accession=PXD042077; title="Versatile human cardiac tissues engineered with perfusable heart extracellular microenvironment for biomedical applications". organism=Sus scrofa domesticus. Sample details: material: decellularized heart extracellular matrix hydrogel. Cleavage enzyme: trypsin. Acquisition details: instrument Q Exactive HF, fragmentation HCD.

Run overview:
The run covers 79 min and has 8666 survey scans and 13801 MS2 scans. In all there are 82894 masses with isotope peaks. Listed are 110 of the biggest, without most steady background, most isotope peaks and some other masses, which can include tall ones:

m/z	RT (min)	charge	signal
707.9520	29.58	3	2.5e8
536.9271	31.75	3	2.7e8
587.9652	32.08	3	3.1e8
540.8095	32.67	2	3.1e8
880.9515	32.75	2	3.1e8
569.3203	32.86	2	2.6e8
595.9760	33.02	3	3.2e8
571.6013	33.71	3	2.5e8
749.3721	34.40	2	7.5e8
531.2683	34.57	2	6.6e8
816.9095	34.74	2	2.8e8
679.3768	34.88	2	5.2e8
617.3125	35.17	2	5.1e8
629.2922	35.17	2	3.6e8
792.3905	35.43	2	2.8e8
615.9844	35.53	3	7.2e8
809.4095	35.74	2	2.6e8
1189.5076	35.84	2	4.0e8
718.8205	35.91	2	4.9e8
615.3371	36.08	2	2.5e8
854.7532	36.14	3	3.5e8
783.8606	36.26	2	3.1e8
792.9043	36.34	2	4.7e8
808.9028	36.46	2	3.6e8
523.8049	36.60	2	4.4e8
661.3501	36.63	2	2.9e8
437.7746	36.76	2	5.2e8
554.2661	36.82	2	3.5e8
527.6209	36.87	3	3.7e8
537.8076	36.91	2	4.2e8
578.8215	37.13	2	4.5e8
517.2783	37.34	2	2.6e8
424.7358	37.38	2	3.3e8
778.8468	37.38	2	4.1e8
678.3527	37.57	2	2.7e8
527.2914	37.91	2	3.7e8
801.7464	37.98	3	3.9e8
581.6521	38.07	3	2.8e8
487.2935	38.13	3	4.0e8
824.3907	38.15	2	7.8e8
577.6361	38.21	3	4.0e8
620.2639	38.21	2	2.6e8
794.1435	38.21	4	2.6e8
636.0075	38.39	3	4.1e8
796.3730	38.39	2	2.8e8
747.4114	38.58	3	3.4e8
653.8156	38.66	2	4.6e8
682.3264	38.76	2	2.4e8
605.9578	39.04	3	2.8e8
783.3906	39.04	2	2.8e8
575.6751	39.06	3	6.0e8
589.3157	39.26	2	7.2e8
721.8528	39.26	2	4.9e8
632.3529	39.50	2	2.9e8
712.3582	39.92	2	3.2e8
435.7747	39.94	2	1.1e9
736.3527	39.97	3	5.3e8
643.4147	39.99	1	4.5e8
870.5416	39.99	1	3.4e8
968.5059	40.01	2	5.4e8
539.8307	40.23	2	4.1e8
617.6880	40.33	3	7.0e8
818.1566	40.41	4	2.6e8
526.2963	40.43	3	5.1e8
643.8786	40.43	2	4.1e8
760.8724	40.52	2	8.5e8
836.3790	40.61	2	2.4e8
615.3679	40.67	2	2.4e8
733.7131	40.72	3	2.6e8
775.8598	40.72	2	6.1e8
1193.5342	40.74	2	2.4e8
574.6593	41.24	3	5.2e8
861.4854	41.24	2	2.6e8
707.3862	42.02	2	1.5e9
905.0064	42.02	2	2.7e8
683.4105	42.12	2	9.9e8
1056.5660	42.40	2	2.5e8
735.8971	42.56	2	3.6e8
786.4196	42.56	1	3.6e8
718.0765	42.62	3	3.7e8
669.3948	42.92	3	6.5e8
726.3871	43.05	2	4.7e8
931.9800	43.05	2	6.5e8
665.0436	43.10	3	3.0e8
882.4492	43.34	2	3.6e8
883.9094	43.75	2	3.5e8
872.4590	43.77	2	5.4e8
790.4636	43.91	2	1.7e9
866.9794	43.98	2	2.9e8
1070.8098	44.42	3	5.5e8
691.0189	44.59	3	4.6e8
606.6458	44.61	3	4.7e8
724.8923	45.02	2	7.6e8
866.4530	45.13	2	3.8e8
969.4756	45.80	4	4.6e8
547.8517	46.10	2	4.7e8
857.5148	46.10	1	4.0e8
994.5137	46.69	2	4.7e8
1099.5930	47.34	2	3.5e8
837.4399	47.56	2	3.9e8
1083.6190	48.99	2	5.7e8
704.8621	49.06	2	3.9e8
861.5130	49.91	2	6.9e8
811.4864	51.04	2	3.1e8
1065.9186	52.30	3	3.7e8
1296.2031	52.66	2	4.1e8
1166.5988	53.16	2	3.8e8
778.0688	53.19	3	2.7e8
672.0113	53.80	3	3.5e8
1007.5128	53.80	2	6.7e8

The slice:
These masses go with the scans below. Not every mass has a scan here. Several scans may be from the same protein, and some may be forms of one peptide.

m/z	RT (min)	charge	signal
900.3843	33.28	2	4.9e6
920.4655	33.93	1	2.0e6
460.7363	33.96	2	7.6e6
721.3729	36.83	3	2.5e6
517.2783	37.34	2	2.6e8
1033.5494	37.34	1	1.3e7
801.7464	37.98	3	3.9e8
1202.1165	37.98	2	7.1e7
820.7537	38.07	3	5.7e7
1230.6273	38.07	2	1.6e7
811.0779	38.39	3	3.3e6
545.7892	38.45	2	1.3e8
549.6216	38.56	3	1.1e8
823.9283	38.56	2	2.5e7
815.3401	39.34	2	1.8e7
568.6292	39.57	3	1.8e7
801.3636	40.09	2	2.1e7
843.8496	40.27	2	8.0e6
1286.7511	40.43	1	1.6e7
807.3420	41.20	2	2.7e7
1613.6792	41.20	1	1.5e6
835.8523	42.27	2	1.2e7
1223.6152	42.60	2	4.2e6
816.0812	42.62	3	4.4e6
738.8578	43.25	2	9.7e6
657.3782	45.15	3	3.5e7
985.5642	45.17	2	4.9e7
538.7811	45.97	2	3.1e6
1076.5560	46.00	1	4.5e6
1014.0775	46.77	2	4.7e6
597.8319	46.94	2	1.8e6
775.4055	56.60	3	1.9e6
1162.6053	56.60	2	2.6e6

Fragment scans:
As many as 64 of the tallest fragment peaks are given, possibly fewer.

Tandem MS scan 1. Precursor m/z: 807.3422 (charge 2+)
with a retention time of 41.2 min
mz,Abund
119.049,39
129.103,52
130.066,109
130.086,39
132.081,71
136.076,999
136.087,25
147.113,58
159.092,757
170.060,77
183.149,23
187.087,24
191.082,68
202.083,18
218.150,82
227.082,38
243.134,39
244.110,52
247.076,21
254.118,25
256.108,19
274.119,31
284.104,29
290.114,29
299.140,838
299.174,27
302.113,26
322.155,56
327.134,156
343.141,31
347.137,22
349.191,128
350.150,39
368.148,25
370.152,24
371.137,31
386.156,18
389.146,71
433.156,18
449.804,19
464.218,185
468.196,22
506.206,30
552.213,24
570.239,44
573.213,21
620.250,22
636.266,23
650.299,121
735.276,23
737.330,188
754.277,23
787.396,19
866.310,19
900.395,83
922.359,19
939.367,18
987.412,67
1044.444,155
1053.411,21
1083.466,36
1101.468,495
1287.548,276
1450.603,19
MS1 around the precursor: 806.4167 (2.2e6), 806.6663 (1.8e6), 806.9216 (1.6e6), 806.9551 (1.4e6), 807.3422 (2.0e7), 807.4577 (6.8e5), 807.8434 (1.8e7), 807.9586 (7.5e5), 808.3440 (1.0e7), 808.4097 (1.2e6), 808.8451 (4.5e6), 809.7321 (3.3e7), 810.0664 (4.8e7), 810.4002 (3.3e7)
Ion assignments: 147.113 [y1], 218.150 [y2], 349.191 [y3], 464.218 [y4], 650.299 [y5], 737.330 [y6], 900.395 [y7], 1044.444 [y9], 1101.468 [y10], 1287.548 [y11], 1450.603 [y12], 327.134 [b2], 570.239 [b4], 129.103 [y1-H2O], 130.086 [y1-NH3], 1083.466 [y10-H2O], 299.140 [a2], 202.083 [int. GGS], 244.110 [int. WG], 247.076 [int. DM], 256.108 [int. SW-H2O], 274.119 [int. SW], 302.113 [int. WD], 322.155 [int. YW-CO], 350.150 [int. YW], 371.137 [int. SWD-H2O], 389.146 [int. SWD], 433.156 [int. WDM], 552.213 [int. YSWD], 136.076 [imm. Y], 159.092 [imm. W]
Interpretation: YYWGGSYSWDMAK
Probability: 0.99
Competing matches: none close
From: Fibrinogen beta chain (A0A480TMT6)

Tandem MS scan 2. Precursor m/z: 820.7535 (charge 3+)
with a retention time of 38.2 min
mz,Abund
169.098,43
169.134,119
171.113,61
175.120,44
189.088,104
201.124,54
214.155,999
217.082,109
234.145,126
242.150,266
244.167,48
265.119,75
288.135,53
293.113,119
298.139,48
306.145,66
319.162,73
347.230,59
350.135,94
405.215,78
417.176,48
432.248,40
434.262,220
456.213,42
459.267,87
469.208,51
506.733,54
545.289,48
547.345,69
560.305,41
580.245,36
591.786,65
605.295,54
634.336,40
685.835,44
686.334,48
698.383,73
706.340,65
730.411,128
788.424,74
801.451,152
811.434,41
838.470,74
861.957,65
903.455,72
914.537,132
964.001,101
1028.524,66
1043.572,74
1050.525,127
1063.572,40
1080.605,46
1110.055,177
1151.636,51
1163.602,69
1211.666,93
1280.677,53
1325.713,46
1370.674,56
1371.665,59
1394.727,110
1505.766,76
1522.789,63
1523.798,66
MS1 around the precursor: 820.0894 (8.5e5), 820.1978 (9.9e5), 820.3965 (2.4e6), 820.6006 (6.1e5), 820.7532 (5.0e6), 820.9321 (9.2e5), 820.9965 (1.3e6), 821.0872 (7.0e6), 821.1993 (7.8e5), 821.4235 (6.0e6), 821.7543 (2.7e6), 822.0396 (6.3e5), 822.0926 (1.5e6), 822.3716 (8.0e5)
Ion assignments: 234.145 [y2], 347.230 [y3], 434.262 [y4], 547.345 [y5], 838.470 [y7], 1080.605 [y9], 1151.636 [y10], 1280.677 [y11], 1394.727 [y12], 1522.789 [y13], 811.434 [y14++], 861.957 [y15++], 964.001 [y17++], 1028.524 [y18++], 1110.055 [y19++], 242.150 [b2], 405.215 [b3], 1063.572 [y9-NH3], 1505.766 [y13-NH3], 214.155 [a2], 201.124 [int. TV], 265.119 [int. YE-CO], 288.135 [int. GFT-H2O], 293.113 [int. YE], 306.145 [int. GFT], 350.135 [int. YEG], 1523.798 [y13 isotope]
Interpretation: (cam)-AIYEGFTVQNEANKYQISLSK
Probability: 0.65
Competing matches: other (0.35)
From: Fibrinogen beta chain (A0A480TMT6), if the peptide is right

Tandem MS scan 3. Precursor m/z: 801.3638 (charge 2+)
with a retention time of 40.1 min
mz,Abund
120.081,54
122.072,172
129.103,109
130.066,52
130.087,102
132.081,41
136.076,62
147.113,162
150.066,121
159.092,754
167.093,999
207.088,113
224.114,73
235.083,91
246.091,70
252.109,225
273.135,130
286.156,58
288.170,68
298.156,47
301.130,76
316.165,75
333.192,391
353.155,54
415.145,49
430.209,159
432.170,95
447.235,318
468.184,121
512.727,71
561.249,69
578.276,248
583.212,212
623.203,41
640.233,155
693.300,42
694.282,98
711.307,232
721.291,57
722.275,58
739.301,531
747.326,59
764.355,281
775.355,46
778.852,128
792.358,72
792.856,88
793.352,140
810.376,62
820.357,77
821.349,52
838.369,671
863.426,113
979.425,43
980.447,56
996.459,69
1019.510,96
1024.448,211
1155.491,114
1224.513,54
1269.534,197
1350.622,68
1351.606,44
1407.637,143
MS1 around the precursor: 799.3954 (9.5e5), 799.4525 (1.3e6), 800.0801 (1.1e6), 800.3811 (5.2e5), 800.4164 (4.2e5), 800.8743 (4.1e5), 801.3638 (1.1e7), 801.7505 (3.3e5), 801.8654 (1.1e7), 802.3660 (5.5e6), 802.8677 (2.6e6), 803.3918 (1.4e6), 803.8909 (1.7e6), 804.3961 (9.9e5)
Ion assignments: 147.113 [y1], 333.192 [y2], 447.235 [y3], 578.276 [y4], 764.355 [y5], 863.426 [y6], 1019.510 [y8], 1350.622 [y11], 1407.637 [y12], 252.109 [b2], 353.155 [b3], 468.184 [b4], 583.212 [b5], 640.233 [b6], 739.301 [b7], 838.369 [b8], 1024.448 [b9], 512.727 [b9++], 1155.491 [b10], 1269.534 [b11], 129.103 [y1-H2O], 130.087 [y1-NH3], 316.165 [y2-NH3], 430.209 [y3-NH3], 561.249 [y4-NH3], 747.326 [y5-NH3], 721.291 [b7-H2O], 820.357 [b8-H2O], 167.093 [a1], 224.114 [a2], 711.307 [a7], 810.376 [a8], 996.459 [a9], 792.358 [prec-H2O++], 792.856 [prec-NH3++], 246.091 [int. MN], 273.135 [int. NW-CO], 286.156 [int. VW], 301.130 [int. NW], 432.170 [int. WMN], 159.092 [imm. W], 793.352 [prec-NH3++ isotope]
Interpretation: (cam)-HGTDDGVVWMNWK
Probability: 0.60
Competing matches: H(cam)GTDDGVVWMNWK (0.30)
These differ only in where the modification sits.
From: Fibrinogen beta chain (A0A480TMT6)

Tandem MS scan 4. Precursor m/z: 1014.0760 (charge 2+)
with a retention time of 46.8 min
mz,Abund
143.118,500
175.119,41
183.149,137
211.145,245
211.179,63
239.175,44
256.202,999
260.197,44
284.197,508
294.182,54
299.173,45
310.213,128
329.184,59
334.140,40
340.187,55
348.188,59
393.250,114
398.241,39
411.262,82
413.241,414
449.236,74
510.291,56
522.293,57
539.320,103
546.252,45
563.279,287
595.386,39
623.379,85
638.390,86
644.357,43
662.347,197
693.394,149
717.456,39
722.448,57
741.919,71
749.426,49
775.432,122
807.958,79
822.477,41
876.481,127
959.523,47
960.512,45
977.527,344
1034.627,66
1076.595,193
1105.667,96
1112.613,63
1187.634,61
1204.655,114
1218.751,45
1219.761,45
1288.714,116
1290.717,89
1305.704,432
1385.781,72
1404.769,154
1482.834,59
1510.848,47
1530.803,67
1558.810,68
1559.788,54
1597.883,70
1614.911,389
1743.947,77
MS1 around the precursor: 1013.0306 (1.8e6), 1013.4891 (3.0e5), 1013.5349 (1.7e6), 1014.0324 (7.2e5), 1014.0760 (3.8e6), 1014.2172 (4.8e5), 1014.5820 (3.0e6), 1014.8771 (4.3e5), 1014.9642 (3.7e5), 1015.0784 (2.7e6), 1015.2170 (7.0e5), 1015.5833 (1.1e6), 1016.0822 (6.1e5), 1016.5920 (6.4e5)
Ion assignments: 348.188 [y3], 449.236 [y4], 563.279 [y5], 662.347 [y6], 775.432 [y7], 876.481 [y8], 977.527 [y9], 1076.595 [y10], 1204.655 [y11], 1305.704 [y12], 1404.769 [y13], 1614.911 [y15], 807.958 [y15++], 1743.947 [y16], 284.197 [b2], 413.241 [b3], 510.291 [b4], 623.379 [b5], 722.448 [b6], 546.252 [y5-NH3], 959.523 [y9-H2O], 1187.634 [y11-NH3], 1597.883 [y15-NH3], 143.118 [a1], 256.202 [a2], 595.386 [a5], 183.149 [int. PL-CO], 211.145 [int. PL], 310.213 [int. PLV], 329.184 [int. VTQ], 340.187 [int. LEP], 411.262 [int. PLVT], 539.320 [int. PLVTQ], 638.390 [int. PLVTQV]
Interpretation: (cam)-LLEPLVTQVTTLVNTNSK
Probability: 0.70
Competing matches: other (0.30)
From: Catenin alpha-1 (CTNNA1, A0A8D0SRV0), if the peptide is right

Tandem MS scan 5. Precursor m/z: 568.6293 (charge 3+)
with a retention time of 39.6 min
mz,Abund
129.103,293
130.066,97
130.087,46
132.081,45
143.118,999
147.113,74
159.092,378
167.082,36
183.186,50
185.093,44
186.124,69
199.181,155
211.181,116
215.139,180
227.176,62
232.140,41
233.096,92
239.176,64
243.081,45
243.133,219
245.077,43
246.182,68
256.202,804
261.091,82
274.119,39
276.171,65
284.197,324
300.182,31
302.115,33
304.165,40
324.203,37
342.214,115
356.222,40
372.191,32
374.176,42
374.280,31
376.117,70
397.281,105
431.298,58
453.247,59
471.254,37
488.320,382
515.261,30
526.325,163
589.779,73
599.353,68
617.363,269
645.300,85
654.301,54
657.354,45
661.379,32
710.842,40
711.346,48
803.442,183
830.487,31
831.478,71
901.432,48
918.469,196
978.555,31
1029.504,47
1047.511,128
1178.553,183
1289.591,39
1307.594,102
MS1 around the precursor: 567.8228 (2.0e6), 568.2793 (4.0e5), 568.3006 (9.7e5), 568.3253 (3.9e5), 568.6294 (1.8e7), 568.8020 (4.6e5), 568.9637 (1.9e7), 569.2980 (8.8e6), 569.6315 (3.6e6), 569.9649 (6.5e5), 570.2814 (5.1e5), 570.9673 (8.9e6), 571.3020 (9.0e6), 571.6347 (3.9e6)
Ion assignments: 147.113 [y1], 246.182 [y2], 374.280 [y3], 431.298 [y4], 488.320 [y5], 617.363 [y6], 803.442 [y7], 918.469 [y8], 1047.511 [y9], 1178.553 [y10], 589.779 [y10++], 1307.594 [y11], 654.301 [y11++], 710.842 [y12++], 284.197 [b2], 397.281 [b3], 526.325 [b4], 901.432 [b7], 129.103 [y1-H2O], 130.087 [y1-NH3], 599.353 [y6-H2O], 300.182 [y6-H2O++], 1029.504 [y9-H2O], 1289.591 [y11-H2O], 645.300 [y11-H2O++], 143.118 [a1], 256.202 [a2], 186.124 [int. GK], 199.181 [int. LI-CO], 215.139 [int. IE-CO], 227.176 [int. LI], 233.096 [int. EM-CO], 243.081 [int. EM-H2O], 243.133 [int. IE], 245.077 [int. ED], 261.091 [int. EM], 274.119 [int. DW-CO], 302.115 [int. DW], 342.214 [int. GGKV], 372.191 [int. EGGK], 374.176 [int. IEM], 376.117 [int. MED], 159.092 [imm. W], 711.346 [y12++ isotope]
Interpretation: (cam)-LLIEMEDWEGGKVK
Probability: 0.75
Competing matches: other (0.25)
From: Fibrinogen beta chain (A0A480TMT6), if the peptide is right

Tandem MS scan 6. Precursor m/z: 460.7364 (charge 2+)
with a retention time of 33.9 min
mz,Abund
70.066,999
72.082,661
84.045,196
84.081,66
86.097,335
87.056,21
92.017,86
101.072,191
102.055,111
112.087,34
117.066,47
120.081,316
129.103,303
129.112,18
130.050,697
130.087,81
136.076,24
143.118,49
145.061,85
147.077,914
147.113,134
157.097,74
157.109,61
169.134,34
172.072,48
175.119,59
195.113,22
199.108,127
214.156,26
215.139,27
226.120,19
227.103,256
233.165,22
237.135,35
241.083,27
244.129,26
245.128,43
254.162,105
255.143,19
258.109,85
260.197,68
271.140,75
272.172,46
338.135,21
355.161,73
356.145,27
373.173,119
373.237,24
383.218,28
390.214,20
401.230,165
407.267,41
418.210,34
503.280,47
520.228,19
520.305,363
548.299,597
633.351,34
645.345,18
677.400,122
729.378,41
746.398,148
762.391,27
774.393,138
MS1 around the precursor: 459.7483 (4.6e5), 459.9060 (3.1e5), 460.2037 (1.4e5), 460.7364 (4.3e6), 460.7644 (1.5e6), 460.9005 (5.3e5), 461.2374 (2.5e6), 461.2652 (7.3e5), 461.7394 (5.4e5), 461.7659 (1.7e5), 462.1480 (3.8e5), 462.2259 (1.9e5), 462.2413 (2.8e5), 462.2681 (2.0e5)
Ion assignments: 147.077 [y1], 373.173 [y3], 254.162 [b2], 401.230 [b3], 548.299 [b4], 645.345 [b5], 774.393 [b6], 130.050 [y1-NH3], 258.109 [y2-H2O], 355.161 [y3-H2O], 356.145 [y3-NH3], 237.135 [b2-NH3], 383.218 [b3-H2O], 129.112 [a1], 373.237 [a3], 520.305 [a4], 746.398 [a6], 199.108 [int. PE-CO], 227.103 [int. PE], 245.128 [int. PF], 70.066 [imm. P], 84.045 [imm. E-H2O], 101.072 [imm. Q], 102.055 [imm. E], 112.087 [imm. R-NH3], 120.081 [imm. F]
Interpretation: RPFFPEQ
Probability: 0.95
Competing matches: none close
From: Fibrinogen beta chain (A0A480TMT6)

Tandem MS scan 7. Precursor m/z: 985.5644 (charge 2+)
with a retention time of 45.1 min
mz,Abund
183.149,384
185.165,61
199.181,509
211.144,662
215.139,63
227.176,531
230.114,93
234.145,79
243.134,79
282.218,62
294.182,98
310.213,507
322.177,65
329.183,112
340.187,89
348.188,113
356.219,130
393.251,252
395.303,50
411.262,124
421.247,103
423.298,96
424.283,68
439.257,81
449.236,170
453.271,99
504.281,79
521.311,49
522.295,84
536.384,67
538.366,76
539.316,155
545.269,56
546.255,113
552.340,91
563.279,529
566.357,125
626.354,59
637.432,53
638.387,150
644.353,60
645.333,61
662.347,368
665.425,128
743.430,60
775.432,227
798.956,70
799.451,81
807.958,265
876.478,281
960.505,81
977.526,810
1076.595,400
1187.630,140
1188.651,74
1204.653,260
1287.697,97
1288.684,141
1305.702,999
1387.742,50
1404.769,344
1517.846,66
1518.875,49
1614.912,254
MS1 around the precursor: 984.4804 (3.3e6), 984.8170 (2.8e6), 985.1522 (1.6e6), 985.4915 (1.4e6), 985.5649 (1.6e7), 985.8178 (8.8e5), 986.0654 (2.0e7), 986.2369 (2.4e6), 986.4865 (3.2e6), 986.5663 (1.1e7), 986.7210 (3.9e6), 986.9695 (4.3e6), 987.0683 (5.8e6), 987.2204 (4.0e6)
Ion assignments: 234.145 [y2], 348.188 [y3], 449.236 [y4], 563.279 [y5], 662.347 [y6], 775.432 [y7], 876.478 [y8], 977.526 [y9], 1076.595 [y10], 1204.653 [y11], 1305.702 [y12], 1404.769 [y13], 1517.846 [y14], 1614.912 [y15], 807.958 [y15++], 227.176 [b2], 356.219 [b3], 453.271 [b4], 566.357 [b5], 665.425 [b6], 545.269 [y5-H2O], 546.255 [y5-NH3], 960.505 [y9-NH3], 1187.630 [y11-NH3], 1287.697 [y12-H2O], 1288.684 [y12-NH3], 644.353 [y12-H2O++], 1387.742 [y13-NH3], 798.956 [y15-H2O++], 799.451 [y15-NH3++], 199.181 [a2], 637.432 [a6], 183.149 [int. PL-CO], 211.144 [int. PL], 215.139 [int. TL], 230.114 [int. TQ], 243.134 [int. LE], 310.213 [int. PLV], 322.177 [int. LEP-H2O], 329.183 [int. VTQ], 340.187 [int. LEP], 411.262 [int. PLVT], 439.257 [int. EPLV], 539.316 [int. PLVTQ], 638.387 [int. PLVTQV]
Interpretation: LLEPLVTQVTTLVNTNSK
Probability: 0.99
Competing matches: none close
From: Catenin alpha-1 (CTNNA1, A0A8D0SRV0)

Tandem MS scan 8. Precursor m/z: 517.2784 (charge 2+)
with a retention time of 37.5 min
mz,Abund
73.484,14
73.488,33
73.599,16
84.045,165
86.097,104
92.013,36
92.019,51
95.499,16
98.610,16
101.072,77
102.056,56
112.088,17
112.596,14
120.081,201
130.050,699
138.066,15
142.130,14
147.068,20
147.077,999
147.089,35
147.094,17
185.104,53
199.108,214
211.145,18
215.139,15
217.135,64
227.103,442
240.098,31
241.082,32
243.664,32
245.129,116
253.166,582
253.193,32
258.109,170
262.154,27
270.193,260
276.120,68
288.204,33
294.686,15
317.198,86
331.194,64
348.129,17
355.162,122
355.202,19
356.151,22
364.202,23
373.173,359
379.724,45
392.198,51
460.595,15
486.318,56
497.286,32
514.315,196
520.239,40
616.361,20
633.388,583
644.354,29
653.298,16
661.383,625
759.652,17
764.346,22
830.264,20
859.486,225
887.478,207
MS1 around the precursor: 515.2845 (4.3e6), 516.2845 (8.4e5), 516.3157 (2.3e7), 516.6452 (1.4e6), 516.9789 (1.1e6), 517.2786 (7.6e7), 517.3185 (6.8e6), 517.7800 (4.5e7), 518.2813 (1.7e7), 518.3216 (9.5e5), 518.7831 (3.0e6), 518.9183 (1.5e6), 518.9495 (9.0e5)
Compared with scan 6, this peptide measures about 113.08 Da heavier. Shared peaks include scan 6's y1 and y3. Moved by the same mass: that scan's b3 to 514.315 (b4 here), b4 to 661.383 (b5 here), b6 to 887.478 (b7 here).
Ion assignments: 147.077 [y1], 276.120 [y2], 373.173 [y3], 520.239 [y4], 270.193 [b2], 514.315 [b4], 661.383 [b5], 331.194 [b5++], 379.724 [b6++], 887.478 [b7], 130.050 [y1-NH3], 258.109 [y2-H2O], 355.162 [y3-H2O], 253.166 [b2-NH3], 497.286 [b4-NH3], 644.354 [b5-NH3], 486.318 [a4], 633.388 [a5], 859.486 [a7], 199.108 [int. PE-CO], 217.135 [int. PF-CO], 227.103 [int. PE], 245.129 [int. PF], 392.198 [int. PFF], 84.045 [imm. E-H2O], 86.097 [imm. L/I], 101.072 [imm. Q], 102.056 [imm. E], 112.088 [imm. R-NH3], 120.081 [imm. F]
Interpretation: IRPFFPEQ
Probability: 0.99
Competing matches: none close
From: Fibrinogen beta chain (A0A480TMT6)

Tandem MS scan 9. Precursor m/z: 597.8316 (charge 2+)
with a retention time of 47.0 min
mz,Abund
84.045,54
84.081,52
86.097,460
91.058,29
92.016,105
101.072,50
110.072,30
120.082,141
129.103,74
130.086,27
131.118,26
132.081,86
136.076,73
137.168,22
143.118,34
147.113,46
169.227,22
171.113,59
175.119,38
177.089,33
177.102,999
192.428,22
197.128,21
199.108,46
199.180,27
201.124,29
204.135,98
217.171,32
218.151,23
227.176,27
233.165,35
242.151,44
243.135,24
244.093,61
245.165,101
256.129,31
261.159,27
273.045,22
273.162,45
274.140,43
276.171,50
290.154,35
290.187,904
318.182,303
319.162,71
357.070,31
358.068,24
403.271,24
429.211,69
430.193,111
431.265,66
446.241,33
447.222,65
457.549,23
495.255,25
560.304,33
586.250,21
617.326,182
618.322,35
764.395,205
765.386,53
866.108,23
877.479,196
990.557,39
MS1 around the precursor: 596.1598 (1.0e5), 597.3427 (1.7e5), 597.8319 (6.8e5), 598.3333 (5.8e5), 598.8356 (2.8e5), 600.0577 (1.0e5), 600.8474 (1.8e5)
Ion assignments: nothing assigned
Interpretation: unassigned

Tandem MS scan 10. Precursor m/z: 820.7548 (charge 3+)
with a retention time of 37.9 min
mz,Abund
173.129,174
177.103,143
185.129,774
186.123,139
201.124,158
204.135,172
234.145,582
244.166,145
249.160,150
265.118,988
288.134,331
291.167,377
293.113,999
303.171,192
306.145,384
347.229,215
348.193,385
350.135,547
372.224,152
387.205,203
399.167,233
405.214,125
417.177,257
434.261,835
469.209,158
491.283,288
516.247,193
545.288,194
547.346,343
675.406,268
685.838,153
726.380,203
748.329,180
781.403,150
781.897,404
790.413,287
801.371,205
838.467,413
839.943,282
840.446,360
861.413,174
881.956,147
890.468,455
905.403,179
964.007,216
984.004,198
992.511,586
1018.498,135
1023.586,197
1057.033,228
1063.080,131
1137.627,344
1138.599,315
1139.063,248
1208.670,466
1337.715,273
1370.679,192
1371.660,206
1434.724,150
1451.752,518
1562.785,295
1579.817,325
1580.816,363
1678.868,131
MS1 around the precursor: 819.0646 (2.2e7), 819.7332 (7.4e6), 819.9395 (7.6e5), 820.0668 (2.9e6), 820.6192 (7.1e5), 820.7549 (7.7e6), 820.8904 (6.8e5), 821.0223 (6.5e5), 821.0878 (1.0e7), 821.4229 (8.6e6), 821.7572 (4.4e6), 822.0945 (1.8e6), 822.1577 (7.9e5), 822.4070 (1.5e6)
Ion assignments: 234.145 [y2], 347.229 [y3], 434.261 [y4], 547.346 [y5], 675.406 [y6], 838.467 [y7], 1023.586 [y8], 1137.627 [y9], 1208.670 [y10], 1337.715 [y11], 1451.752 [y12], 726.380 [y12++], 1579.817 [y13], 790.413 [y13++], 1678.868 [y14], 839.943 [y14++], 890.468 [y15++], 964.007 [y16++], 992.511 [y17++], 1057.033 [y18++], 185.129 [b2], 348.193 [b3], 1434.724 [y12-NH3], 1562.785 [y13-NH3], 781.403 [y13-H2O++], 781.897 [y13-NH3++], 881.956 [y15-NH3++], 984.004 [y17-NH3++], 516.247 [b5-H2O], 173.129 [int. TV-CO], 201.124 [int. TV], 265.118 [int. YE-CO], 288.134 [int. GFT-H2O], 293.113 [int. YE], 306.145 [int. GFT], 350.135 [int. YEG], 405.214 [int. YQI], 840.446 [y14++ isotope], 1580.816 [y13 isotope]
Interpretation: AIYEGFTVQNEANK(cam)YQISLSK
Probability: 0.90
Competing matches: none close
From: Fibrinogen beta chain (A0A480TMT6)

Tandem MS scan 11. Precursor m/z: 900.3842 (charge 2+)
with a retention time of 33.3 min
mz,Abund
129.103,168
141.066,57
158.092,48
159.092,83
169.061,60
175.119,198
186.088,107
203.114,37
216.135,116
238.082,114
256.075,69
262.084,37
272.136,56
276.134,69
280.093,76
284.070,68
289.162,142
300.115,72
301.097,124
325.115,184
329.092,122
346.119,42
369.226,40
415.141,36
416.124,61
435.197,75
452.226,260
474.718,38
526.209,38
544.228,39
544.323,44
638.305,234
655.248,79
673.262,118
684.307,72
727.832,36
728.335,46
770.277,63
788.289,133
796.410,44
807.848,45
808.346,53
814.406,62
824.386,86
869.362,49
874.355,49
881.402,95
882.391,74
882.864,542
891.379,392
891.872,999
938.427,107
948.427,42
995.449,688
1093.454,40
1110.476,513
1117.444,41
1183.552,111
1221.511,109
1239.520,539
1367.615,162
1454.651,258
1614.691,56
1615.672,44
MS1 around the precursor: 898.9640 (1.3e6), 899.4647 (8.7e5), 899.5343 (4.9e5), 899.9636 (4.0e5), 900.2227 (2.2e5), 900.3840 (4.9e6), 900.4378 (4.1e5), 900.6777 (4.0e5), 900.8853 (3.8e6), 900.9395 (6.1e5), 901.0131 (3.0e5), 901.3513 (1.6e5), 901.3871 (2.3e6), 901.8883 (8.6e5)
Ion assignments: 175.119 [y1], 289.162 [y2], 452.226 [y3], 638.305 [y4], 824.386 [y5], 881.402 [y6], 938.427 [y7], 995.449 [y8], 1110.476 [y9], 1239.520 [y10], 1367.615 [y11], 684.307 [y11++], 1454.651 [y12], 727.832 [y12++], 1614.691 [y13], 807.848 [y13++], 186.088 [b1], 346.119 [b2], 272.136 [y2-NH3], 435.197 [y3-NH3], 1093.454 [y9-NH3], 1221.511 [y10-H2O], 329.092 [b2-NH3], 415.141 [b3-H2O], 416.124 [b3-NH3], 673.262 [b5-NH3], 788.289 [b6-NH3], 158.092 [a1], 891.379 [prec-H2O++], 891.872 [prec-NH3++], 216.135 [int. SK], 159.092 [imm. W], 728.335 [y12++ isotope], 808.346 [y13++ isotope]
Interpretation: (cam)-QC(cam)SKEDGGGWWYNR
Probability: 0.40
Competing matches: other (0.60)
From: Fibrinogen beta chain (A0A480TMT6), if the peptide is right

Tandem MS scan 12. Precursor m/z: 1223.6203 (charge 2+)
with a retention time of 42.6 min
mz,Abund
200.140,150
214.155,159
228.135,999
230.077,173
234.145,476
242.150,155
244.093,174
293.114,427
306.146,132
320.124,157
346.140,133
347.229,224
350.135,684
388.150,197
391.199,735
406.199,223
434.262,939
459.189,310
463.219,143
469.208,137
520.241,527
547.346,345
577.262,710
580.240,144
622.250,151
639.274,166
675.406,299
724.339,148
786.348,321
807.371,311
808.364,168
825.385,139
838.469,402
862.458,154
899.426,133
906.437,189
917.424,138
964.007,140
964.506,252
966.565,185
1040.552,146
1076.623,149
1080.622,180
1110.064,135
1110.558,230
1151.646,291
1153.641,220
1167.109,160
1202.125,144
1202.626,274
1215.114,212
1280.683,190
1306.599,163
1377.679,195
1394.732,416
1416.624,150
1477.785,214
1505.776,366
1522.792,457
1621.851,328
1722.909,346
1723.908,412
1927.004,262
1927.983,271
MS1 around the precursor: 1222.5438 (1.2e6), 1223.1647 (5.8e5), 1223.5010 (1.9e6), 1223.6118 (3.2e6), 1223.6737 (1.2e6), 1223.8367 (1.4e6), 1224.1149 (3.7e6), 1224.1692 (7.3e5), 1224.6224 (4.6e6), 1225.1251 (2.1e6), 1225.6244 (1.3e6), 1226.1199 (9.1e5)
Relative to scan 10, the neutral mass is about 14.02 Da lighter. Shared peaks include that scan's y2, y3, y4, y5, y6 and y7.
Ion assignments: 234.145 [y2], 347.229 [y3], 434.262 [y4], 547.346 [y5], 675.406 [y6], 838.469 [y7], 966.565 [y8], 1080.622 [y9], 1151.646 [y10], 1280.683 [y11], 1394.732 [y12], 1522.792 [y13], 1621.851 [y14], 1722.909 [y15], 1927.004 [y17], 964.007 [y17++], 1110.064 [y19++], 228.135 [b2], 391.199 [b3], 520.241 [b4], 577.262 [b5], 724.339 [b6], 825.385 [b7], 1505.776 [y13-NH3], 807.371 [b7-H2O], 906.437 [b8-H2O], 200.140 [a2], 1215.114 [prec-NH3++], 214.155 [int. QI-CO], 242.150 [int. QI], 244.093 [int. NE], 293.114 [int. YE], 306.146 [int. GFT], 350.135 [int. YEG], 406.199 [int. IYE], 463.219 [int. IYEG], 964.506 [y17++ isotope], 1110.558 [y19++ isotope], 1723.908 [y15 isotope]
Interpretation: (carb)-AIYEGFTVQNEANKYQISLSK
Probability: 0.90
Competing matches: none close
From: Fibrinogen beta chain (A0A480TMT6)

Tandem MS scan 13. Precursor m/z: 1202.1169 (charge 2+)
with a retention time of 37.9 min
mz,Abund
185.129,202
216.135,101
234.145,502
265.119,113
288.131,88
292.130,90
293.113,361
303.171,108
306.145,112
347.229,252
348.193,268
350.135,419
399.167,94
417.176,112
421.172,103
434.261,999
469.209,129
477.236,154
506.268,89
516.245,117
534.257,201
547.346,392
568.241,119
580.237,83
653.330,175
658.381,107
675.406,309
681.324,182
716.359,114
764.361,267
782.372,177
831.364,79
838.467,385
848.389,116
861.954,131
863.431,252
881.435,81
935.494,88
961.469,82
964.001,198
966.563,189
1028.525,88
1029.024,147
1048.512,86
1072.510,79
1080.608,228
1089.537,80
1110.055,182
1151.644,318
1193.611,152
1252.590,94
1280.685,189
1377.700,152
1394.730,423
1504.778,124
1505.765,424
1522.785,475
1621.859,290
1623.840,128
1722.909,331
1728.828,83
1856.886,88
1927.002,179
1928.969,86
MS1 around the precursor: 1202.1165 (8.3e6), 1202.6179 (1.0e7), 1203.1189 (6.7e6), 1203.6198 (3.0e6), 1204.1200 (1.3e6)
Relative to scan 10, the neutral mass is about 57.02 Da lighter. Recurring here: scan 10's b2, b3, y2, y3, y4, y5, y6 and y7. Shifted by that mass: scan 10's y8 to 966.563, y9 to 1080.608, y10 to 1151.644, y11 to 1280.685, y12 to 1394.730.
Ion assignments: 234.145 [y2], 347.229 [y3], 434.261 [y4], 547.346 [y5], 675.406 [y6], 838.467 [y7], 966.563 [y8], 1080.608 [y9], 1151.644 [y10], 1280.685 [y11], 1394.730 [y12], 1522.785 [y13], 1621.859 [y14], 1722.909 [y15], 861.954 [y15++], 935.494 [y16++], 1927.002 [y17], 964.001 [y17++], 1028.525 [y18++], 1110.055 [y19++], 185.129 [b2], 348.193 [b3], 477.236 [b4], 534.257 [b5], 681.324 [b6], 782.372 [b7], 881.435 [b8], 1252.590 [b11], 1728.828 [b15], 1856.886 [b16], 216.135 [y2-H2O], 658.381 [y6-NH3], 1377.700 [y12-NH3], 1504.778 [y13-H2O], 1505.765 [y13-NH3], 516.245 [b5-H2O], 764.361 [b7-H2O], 863.431 [b8-H2O], 653.330 [a6], 1193.611 [prec-NH3++], 265.119 [int. YE-CO], 292.130 [int. YQ], 293.113 [int. YE], 306.145 [int. GFT], 350.135 [int. YEG], 1029.024 [y18++ isotope]
Interpretation: AIYEGFTVQNEANKYQISLSK
Probability: 0.99
Competing matches: none close
From: Fibrinogen beta chain (A0A480TMT6)

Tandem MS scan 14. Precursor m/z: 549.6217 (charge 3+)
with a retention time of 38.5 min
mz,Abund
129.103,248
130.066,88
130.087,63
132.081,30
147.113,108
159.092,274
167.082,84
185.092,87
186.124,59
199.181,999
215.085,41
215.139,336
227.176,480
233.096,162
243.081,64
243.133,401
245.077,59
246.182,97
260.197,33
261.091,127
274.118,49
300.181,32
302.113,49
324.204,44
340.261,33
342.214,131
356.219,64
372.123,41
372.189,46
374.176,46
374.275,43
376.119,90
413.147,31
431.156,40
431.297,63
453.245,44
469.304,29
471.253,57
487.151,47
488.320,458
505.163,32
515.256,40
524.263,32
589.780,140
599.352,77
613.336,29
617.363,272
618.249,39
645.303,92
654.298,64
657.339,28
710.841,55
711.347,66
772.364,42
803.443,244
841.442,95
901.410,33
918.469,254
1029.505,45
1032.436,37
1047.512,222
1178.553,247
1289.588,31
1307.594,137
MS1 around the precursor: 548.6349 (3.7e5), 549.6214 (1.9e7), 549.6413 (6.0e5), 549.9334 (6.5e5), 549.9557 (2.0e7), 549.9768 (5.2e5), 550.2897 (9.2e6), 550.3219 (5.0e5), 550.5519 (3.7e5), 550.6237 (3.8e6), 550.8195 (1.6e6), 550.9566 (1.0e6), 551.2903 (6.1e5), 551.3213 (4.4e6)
Ion assignments: 147.113 [y1], 246.182 [y2], 374.275 [y3], 431.297 [y4], 488.320 [y5], 617.363 [y6], 803.443 [y7], 918.469 [y8], 1047.512 [y9], 524.263 [y9++], 1178.553 [y10], 589.780 [y10++], 1307.594 [y11], 654.298 [y11++], 710.841 [y12++], 227.176 [b2], 340.261 [b3], 469.304 [b4], 129.103 [y1-H2O], 130.087 [y1-NH3], 599.352 [y6-H2O], 300.181 [y6-H2O++], 1029.505 [y9-H2O], 515.256 [y9-H2O++], 1289.588 [y11-H2O], 645.303 [y11-H2O++], 199.181 [a2], 186.124 [int. GK], 215.139 [int. IE-CO], 233.096 [int. EM-CO], 243.081 [int. EM-H2O], 243.133 [int. IE], 245.077 [int. ED], 261.091 [int. EM], 274.118 [int. DW-CO], 302.113 [int. DW], 342.214 [int. GGKV], 356.219 [int. LIE], 372.189 [int. EGGK], 374.176 [int. IEM], 376.119 [int. MED], 413.147 [int. EDW-H2O], 431.156 [int. EDW], 505.163 [int. EMED], 159.092 [imm. W], 711.347 [y12++ isotope]
Interpretation: LLIEMEDWEGGKVK
Probability: 0.99
Competing matches: none close
From: Fibrinogen beta chain (A0A480TMT6)

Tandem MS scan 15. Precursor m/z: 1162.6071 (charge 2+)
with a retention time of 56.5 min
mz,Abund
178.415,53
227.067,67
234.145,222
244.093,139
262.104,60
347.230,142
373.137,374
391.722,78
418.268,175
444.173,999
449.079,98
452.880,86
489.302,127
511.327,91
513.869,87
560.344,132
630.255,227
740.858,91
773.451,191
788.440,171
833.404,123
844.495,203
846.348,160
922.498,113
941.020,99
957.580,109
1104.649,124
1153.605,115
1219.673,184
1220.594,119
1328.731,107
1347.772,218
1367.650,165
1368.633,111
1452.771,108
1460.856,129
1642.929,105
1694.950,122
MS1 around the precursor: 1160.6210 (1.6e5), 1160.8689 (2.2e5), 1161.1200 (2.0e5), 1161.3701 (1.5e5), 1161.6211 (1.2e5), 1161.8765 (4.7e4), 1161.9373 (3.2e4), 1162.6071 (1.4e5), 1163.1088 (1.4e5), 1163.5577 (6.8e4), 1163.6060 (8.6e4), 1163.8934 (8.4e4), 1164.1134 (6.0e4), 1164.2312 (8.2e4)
Ion assignments: 234.145 [y2], 347.230 [y3], 418.268 [y4], 489.302 [y5], 560.344 [y6], 773.451 [y9], 844.495 [y10], 957.580 [y11], 1104.649 [y12], 1219.673 [y13], 1347.772 [y14], 1460.856 [y15], 1694.950 [y17], 941.020 [y18++], 373.137 [b3], 444.173 [b4], 630.255 [b5], 1367.650 [b11], 740.858 [b12++], 833.404 [b15++], 227.067 [b2-H2O], 846.348 [b7-H2O], 1153.605 [prec-H2O++], 244.093 [int. DQ]
Interpretation: (ac)-SDQAWSFLKDFLAGGVAAAISK
Probability: 0.99
Competing matches: none close
From: ADP/ATP translocase (SLC25A4, A0A4X1VRN7)

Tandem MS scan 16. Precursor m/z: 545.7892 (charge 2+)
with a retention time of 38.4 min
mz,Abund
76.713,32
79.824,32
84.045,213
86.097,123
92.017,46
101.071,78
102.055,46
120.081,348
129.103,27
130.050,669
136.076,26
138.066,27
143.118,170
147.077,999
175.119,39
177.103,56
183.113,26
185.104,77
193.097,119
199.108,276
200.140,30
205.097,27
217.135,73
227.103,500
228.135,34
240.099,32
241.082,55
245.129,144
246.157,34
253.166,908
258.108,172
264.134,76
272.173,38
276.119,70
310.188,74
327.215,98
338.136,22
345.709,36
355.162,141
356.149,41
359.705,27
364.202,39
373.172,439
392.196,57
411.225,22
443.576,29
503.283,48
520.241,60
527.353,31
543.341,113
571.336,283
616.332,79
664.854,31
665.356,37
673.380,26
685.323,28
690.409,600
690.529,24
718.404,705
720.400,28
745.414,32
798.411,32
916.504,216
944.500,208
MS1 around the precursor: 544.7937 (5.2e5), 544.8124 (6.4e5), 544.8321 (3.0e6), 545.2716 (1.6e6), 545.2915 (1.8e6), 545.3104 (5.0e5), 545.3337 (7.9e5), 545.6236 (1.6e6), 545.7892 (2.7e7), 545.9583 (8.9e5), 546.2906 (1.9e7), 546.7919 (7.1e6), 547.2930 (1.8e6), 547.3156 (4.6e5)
Compared with scan 8, this peptide measures about 57.02 Da heavier. Recurring here: that scan's y1, y2, y3 and y4. Shifted by that mass, divided by the ion's charge: scan 8's b2 to 327.215, b4 to 571.336, b5 to 718.404, b5++ to 359.705, b7 to 944.500.
Ion assignments: 147.077 [y1], 276.119 [y2], 373.172 [y3], 520.241 [y4], 327.215 [b2], 571.336 [b4], 718.404 [b5], 359.705 [b5++], 944.500 [b7], 130.050 [y1-NH3], 258.108 [y2-H2O], 355.162 [y3-H2O], 356.149 [y3-NH3], 310.188 [b2-NH3], 143.118 [a1], 543.341 [a4], 690.409 [a5], 916.504 [a7], 199.108 [int. PE-CO], 217.135 [int. PF-CO], 227.103 [int. PE], 245.129 [int. PF], 392.196 [int. PFF], 84.045 [imm. E-H2O], 86.097 [imm. L/I], 101.071 [imm. Q], 102.055 [imm. E], 120.081 [imm. F]
Interpretation: (cam)-IRPFFPEQ
Probability: 0.70
Competing matches: other (0.30)
From: Fibrinogen beta chain (A0A480TMT6), if the peptide is right

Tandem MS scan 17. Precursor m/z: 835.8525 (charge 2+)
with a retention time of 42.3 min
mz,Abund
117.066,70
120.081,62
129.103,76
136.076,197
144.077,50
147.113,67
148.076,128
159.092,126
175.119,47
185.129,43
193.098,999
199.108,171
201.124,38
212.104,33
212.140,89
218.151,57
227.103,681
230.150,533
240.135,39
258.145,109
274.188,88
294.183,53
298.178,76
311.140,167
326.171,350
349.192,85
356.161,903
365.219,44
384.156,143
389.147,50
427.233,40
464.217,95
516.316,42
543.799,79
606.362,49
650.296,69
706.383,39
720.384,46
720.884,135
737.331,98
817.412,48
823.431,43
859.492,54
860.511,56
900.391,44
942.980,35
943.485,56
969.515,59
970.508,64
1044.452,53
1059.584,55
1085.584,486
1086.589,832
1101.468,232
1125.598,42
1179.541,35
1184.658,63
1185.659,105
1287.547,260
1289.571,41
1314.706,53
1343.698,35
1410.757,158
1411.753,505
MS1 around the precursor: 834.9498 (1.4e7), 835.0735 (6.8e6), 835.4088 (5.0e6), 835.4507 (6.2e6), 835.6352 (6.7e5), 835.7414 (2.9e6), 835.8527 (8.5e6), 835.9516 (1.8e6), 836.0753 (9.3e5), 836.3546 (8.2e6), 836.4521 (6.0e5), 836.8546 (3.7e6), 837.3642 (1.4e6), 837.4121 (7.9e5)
Against scan 1, this peptide measures about 57.02 Da heavier. Recurring here: that scan's y3, y4, y5, y6, y7, y9, y10 and y11. Moved by the same mass: scan 1's b2 to 384.156.
Ion assignments: 147.113 [y1], 218.151 [y2], 349.192 [y3], 464.217 [y4], 650.296 [y5], 737.331 [y6], 900.391 [y7], 1044.452 [y9], 1101.468 [y10], 1287.547 [y11], 384.156 [b2], 129.103 [y1-H2O], 201.124 [y2-NH3], 193.098 [a1], 356.161 [a2], 389.147 [int. SWD], 136.076 [imm. Y], 159.092 [imm. W]
Interpretation: (cam)-YYWGGSYSWDMAK
Probability: 0.70
Competing matches: other (0.30)
From: Fibrinogen beta chain (A0A480TMT6), if the peptide is right

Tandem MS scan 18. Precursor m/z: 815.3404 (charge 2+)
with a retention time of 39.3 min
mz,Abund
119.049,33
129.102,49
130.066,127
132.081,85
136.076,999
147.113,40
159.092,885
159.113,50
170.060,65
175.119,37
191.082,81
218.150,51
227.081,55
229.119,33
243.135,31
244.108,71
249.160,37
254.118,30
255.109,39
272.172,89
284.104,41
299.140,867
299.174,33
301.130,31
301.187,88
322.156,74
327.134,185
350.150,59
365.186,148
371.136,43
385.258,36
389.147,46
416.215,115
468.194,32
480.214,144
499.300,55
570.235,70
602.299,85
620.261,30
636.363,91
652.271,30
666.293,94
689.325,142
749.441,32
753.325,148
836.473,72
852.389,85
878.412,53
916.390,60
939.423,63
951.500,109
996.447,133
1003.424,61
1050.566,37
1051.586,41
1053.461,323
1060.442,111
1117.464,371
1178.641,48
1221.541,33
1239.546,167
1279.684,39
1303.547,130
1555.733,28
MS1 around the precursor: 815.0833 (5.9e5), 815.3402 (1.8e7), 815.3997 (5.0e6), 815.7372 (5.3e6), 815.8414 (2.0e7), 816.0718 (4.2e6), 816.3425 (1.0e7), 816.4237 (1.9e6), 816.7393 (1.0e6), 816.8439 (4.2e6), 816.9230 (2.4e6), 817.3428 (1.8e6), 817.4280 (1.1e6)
Compared with scan 1, the neutral mass is about 16.00 Da heavier. The peaks in common include that scan's b2, b4, y1 and y2. Moved by the same mass: that scan's y3 to 365.186, y4 to 480.214, y5 to 666.293, y6 to 753.325, y7 to 916.390.
Ion assignments: 147.113 [y1], 218.150 [y2], 365.186 [y3], 480.214 [y4], 666.293 [y5], 753.325 [y6], 916.390 [y7], 1003.424 [y8], 1060.442 [y9], 1117.464 [y10], 1303.547 [y11], 652.271 [y11++], 327.134 [b2], 570.235 [b4], 129.102 [y1-H2O], 301.187 [y3-CH4SO], 416.215 [y4-CH4SO], 689.325 [y6-CH4SO], 852.389 [y7-CH4SO], 939.423 [y8-CH4SO], 996.447 [y9-CH4SO], 1053.461 [y10-CH4SO], 1239.546 [y11-CH4SO], 299.140 [a2], 244.108 [int. WG], 301.130 [int. WGG], 322.156 [int. YW-CO], 350.150 [int. YW], 371.136 [int. SWD-H2O], 389.147 [int. SWD], 136.076 [imm. Y], 159.092 [imm. W]
Interpretation: YYWGGSYSWDM(ox)AK
Probability: 0.99
Competing matches: none close
From: Fibrinogen beta chain (A0A480TMT6)

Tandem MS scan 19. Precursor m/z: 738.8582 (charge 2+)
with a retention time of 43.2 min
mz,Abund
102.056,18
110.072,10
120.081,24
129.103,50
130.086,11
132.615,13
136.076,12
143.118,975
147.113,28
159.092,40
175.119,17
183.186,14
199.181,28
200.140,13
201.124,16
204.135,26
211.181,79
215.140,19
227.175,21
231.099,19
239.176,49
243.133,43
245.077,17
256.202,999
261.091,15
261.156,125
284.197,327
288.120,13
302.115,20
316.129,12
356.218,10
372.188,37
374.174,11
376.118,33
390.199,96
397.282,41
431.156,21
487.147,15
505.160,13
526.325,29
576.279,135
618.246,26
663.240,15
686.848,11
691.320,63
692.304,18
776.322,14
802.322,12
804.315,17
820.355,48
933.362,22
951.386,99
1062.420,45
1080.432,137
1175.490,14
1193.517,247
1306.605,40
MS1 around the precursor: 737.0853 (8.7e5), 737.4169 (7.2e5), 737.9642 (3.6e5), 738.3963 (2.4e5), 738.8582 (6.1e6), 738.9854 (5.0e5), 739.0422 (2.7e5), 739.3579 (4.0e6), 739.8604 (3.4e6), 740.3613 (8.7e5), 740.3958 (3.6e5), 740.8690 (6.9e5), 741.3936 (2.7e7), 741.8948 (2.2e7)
Compared with scan 14, this peptide measures about 170.14 Da lighter. Recurring here: scan 14's y1. Shifted by that mass: that scan's y3 to 204.135 (y2 here), y4 to 261.156 (y3 here).
Ion assignments: 147.113 [y1], 204.135 [y2], 261.156 [y3], 390.199 [y4], 576.279 [y5], 820.355 [y7], 951.386 [y8], 1080.432 [y9], 1193.517 [y10], 1306.605 [y11], 284.197 [b2], 397.282 [b3], 526.325 [b4], 129.103 [y1-H2O], 130.086 [y1-NH3], 372.188 [y4-H2O], 1062.420 [y9-H2O], 143.118 [a1], 256.202 [a2], 199.181 [int. LI-CO], 215.140 [int. IE-CO], 227.175 [int. LI], 243.133 [int. IE], 245.077 [int. ED], 261.091 [int. EM], 302.115 [int. DW], 316.129 [int. WE], 356.218 [int. LIE], 374.174 [int. IEM], 376.118 [int. MED], 431.156 [int. EDW], 505.160 [int. EMED], 102.056 [imm. E], 159.092 [imm. W]
Interpretation: (cam)-LLIEMEDWEGGK
Probability: 0.85
Competing matches: other (0.15)
From: Fibrinogen beta chain (A0A480TMT6)

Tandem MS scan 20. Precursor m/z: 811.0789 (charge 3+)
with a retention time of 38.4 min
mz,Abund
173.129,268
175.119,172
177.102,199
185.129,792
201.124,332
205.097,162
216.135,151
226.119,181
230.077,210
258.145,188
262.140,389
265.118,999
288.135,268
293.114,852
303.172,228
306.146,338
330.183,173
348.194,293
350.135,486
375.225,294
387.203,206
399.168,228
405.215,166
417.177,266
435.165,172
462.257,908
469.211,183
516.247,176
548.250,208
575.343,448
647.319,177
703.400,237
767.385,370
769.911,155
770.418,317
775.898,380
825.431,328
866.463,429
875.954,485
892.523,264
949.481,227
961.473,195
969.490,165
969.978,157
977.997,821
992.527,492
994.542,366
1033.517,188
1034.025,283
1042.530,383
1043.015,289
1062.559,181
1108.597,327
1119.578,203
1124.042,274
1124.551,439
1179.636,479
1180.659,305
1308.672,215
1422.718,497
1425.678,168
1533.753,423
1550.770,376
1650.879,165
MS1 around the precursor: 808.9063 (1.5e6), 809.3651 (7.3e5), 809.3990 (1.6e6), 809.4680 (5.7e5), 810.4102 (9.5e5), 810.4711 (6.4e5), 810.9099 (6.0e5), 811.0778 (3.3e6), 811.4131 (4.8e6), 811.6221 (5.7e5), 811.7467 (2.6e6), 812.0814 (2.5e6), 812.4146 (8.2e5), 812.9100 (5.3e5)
Against scan 13, the neutral mass is about 28.00 Da heavier. The peaks in common include that scan's b2 and b3. Shifted by that mass: that scan's y2 to 262.140, y3 to 375.225, y4 to 462.257, y5 to 575.343, y6 to 703.400.
Ion assignments: 262.140 [y2], 375.225 [y3], 462.257 [y4], 575.343 [y5], 703.400 [y6], 866.463 [y7], 994.542 [y8], 1108.597 [y9], 1179.636 [y10], 1308.672 [y11], 1422.718 [y12], 1550.770 [y13], 775.898 [y13++], 825.431 [y14++], 875.954 [y15++], 949.481 [y16++], 977.997 [y17++], 1042.530 [y18++], 1124.042 [y19++], 185.129 [b2], 348.194 [b3], 1533.753 [y13-NH3], 767.385 [y13-NH3++], 969.490 [y17-NH3++], 1033.517 [y18-H2O++], 1034.025 [y18-NH3++], 330.183 [b3-H2O], 516.247 [b5-H2O], 173.129 [int. TV-CO], 177.102 [int. GF-CO], 201.124 [int. TV], 205.097 [int. GF], 265.118 [int. YE-CO], 288.135 [int. GFT-H2O], 293.114 [int. YE], 306.146 [int. GFT], 350.135 [int. YEG], 405.215 [int. YQI], 1124.551 [y19++ isotope]
Interpretation: AIYEGFTVQNEANKYQISLS(fo)K
Probability: 0.90
Competing matches: none close
From: Fibrinogen beta chain (A0A480TMT6)

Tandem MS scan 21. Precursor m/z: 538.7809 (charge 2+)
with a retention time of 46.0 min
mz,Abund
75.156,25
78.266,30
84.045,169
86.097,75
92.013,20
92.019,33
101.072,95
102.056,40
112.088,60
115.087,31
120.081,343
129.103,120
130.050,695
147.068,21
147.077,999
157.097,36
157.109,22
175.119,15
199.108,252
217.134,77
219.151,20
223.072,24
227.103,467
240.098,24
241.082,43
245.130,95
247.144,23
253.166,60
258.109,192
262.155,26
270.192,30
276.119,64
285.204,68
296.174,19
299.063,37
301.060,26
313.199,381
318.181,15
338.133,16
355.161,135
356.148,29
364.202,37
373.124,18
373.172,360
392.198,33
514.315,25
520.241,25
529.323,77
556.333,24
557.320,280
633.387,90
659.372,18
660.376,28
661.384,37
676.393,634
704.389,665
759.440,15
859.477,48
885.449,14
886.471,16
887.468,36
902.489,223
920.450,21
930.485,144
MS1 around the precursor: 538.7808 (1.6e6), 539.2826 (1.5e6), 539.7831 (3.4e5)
Against scan 8, the neutral mass is about 43.00 Da heavier. Shared peaks include that scan's y1, y2, y3 and y4. Shifted by that mass: that scan's b2 to 313.199, b4 to 557.320, b5 to 704.389, b7 to 930.485.
Ion assignments: 147.077 [y1], 276.119 [y2], 373.172 [y3], 520.241 [y4], 157.097 [b1], 313.199 [b2], 557.320 [b4], 704.389 [b5], 930.485 [b7], 130.050 [y1-NH3], 258.109 [y2-H2O], 355.161 [y3-H2O], 356.148 [y3-NH3], 296.174 [b2-NH3], 129.103 [a1], 285.204 [a2], 529.323 [a4], 676.393 [a5], 902.489 [a7], 199.108 [int. PE-CO], 217.134 [int. PF-CO], 227.103 [int. PE], 245.130 [int. PF], 392.198 [int. PFF], 84.045 [imm. E-H2O], 86.097 [imm. L/I], 101.072 [imm. Q], 102.056 [imm. E], 112.088 [imm. R-NH3], 120.081 [imm. F]
Interpretation: (carb)-IRPFFPEQ
Probability: 0.85
Competing matches: other (0.15)
From: Fibrinogen beta chain (A0A480TMT6)

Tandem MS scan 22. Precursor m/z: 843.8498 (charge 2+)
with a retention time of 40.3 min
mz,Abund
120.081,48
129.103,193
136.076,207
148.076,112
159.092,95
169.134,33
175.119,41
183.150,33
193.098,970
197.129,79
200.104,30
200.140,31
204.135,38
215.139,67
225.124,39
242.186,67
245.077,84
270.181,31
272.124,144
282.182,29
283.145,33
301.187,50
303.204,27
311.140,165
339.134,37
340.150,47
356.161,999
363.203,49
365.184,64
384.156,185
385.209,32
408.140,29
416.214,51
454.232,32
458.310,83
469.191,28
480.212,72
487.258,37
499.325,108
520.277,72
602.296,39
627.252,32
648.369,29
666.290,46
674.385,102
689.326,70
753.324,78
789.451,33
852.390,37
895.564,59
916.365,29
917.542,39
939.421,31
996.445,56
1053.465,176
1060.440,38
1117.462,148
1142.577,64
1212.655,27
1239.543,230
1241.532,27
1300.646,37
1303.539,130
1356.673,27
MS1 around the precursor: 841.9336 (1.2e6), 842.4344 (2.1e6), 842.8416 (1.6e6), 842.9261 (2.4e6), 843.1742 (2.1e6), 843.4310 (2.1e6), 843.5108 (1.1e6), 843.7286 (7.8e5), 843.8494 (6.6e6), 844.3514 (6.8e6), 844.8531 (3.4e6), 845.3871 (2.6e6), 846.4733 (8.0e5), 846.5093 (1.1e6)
Relative to scan 18, the neutral mass is about 57.02 Da heavier. Shared peaks include that scan's y3, y4, y5, y6, y9, y10 and y11. Shifted by that mass: scan 18's b2 to 384.156, b4 to 627.252.
Ion assignments: 365.184 [y3], 480.212 [y4], 666.290 [y5], 753.324 [y6], 1060.440 [y9], 1117.462 [y10], 1303.539 [y11], 384.156 [b2], 627.252 [b4], 129.103 [y1-H2O], 200.140 [y2-H2O], 301.187 [y3-CH4SO], 416.214 [y4-CH4SO], 602.296 [y5-CH4SO], 689.326 [y6-CH4SO], 852.390 [y7-CH4SO], 939.421 [y8-CH4SO], 996.445 [y9-CH4SO], 1053.465 [y10-CH4SO], 1239.543 [y11-CH4SO], 916.365 [b7-H2O], 193.098 [a1], 356.161 [a2], 136.076 [imm. Y], 159.092 [imm. W]
Interpretation: (cam)-YYWGGSYSWDM(ox)AK
Probability: 0.70
Competing matches: other (0.30)
From: Fibrinogen beta chain (A0A480TMT6), if the peptide is right

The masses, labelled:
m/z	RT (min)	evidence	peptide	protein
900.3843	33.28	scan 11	(cam)-QC(cam)SKEDGGGWWYNR (only a guess)	Fibrinogen beta chain (A0A480TMT6), if the peptide is right
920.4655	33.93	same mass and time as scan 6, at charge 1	RPFFPEQ	Fibrinogen beta chain (A0A480TMT6)
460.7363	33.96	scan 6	RPFFPEQ	Fibrinogen beta chain (A0A480TMT6)
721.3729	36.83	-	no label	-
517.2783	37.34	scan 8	IRPFFPEQ	Fibrinogen beta chain (A0A480TMT6)
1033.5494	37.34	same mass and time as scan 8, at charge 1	IRPFFPEQ	Fibrinogen beta chain (A0A480TMT6)
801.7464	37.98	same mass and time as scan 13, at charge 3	AIYEGFTVQNEANKYQISLSK	Fibrinogen beta chain (A0A480TMT6)
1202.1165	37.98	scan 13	AIYEGFTVQNEANKYQISLSK	Fibrinogen beta chain (A0A480TMT6)
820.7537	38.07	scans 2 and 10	AIYEGFTVQNEANK(cam)YQISLSK	Fibrinogen beta chain (A0A480TMT6)
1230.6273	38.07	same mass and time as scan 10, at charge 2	AIYEGFTVQNEANK(cam)YQISLSK	Fibrinogen beta chain (A0A480TMT6)
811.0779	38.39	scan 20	AIYEGFTVQNEANKYQISLS(fo)K	Fibrinogen beta chain (A0A480TMT6)
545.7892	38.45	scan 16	(cam)-IRPFFPEQ (uncertain)	Fibrinogen beta chain (A0A480TMT6), if the peptide is right
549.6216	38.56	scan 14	LLIEMEDWEGGKVK	Fibrinogen beta chain (A0A480TMT6)
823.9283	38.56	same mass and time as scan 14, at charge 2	LLIEMEDWEGGKVK	Fibrinogen beta chain (A0A480TMT6)
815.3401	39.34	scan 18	YYWGGSYSWDM(ox)AK	Fibrinogen beta chain (A0A480TMT6)
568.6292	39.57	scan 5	(cam)-LLIEMEDWEGGKVK (uncertain)	Fibrinogen beta chain (A0A480TMT6), if the peptide is right
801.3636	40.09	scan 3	(cam)-HGTDDGVVWMNWK (site uncertain)	Fibrinogen beta chain (A0A480TMT6)
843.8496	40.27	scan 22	(cam)-YYWGGSYSWDM(ox)AK (uncertain)	Fibrinogen beta chain (A0A480TMT6), if the peptide is right
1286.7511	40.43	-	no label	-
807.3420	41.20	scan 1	YYWGGSYSWDMAK	Fibrinogen beta chain (A0A480TMT6)
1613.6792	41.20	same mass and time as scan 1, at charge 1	YYWGGSYSWDMAK	Fibrinogen beta chain (A0A480TMT6)
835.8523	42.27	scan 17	(cam)-YYWGGSYSWDMAK (uncertain)	Fibrinogen beta chain (A0A480TMT6), if the peptide is right
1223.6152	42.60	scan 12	(carb)-AIYEGFTVQNEANKYQISLSK	Fibrinogen beta chain (A0A480TMT6)
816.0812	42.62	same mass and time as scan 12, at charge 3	(carb)-AIYEGFTVQNEANKYQISLSK	Fibrinogen beta chain (A0A480TMT6)
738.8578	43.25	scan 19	(cam)-LLIEMEDWEGGK	Fibrinogen beta chain (A0A480TMT6)
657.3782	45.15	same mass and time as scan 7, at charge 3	LLEPLVTQVTTLVNTNSK	CTNNA1
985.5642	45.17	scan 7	LLEPLVTQVTTLVNTNSK	CTNNA1
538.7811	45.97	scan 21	(carb)-IRPFFPEQ	Fibrinogen beta chain (A0A480TMT6)
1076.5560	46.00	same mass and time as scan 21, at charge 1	(carb)-IRPFFPEQ	Fibrinogen beta chain (A0A480TMT6)
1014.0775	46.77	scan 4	(cam)-LLEPLVTQVTTLVNTNSK (uncertain)	CTNNA1, if the peptide is right
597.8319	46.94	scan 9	no label	-
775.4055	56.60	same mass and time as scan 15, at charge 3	(ac)-SDQAWSFLKDFLAGGVAAAISK	SLC25A4
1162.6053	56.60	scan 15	(ac)-SDQAWSFLKDFLAGGVAAAISK	SLC25A4

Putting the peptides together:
- Scans 1, 3, 6, 8, 10, 12, 13, 14, 18, 19, 20 and 21: 7 peptides of Fibrinogen beta chain (A0A480TMT6). These scans cover residues 344-378, 450-475 and 488-495 of its 495 residues. Scans 2, 5, 11, 16, 17 and 22 may belong here too.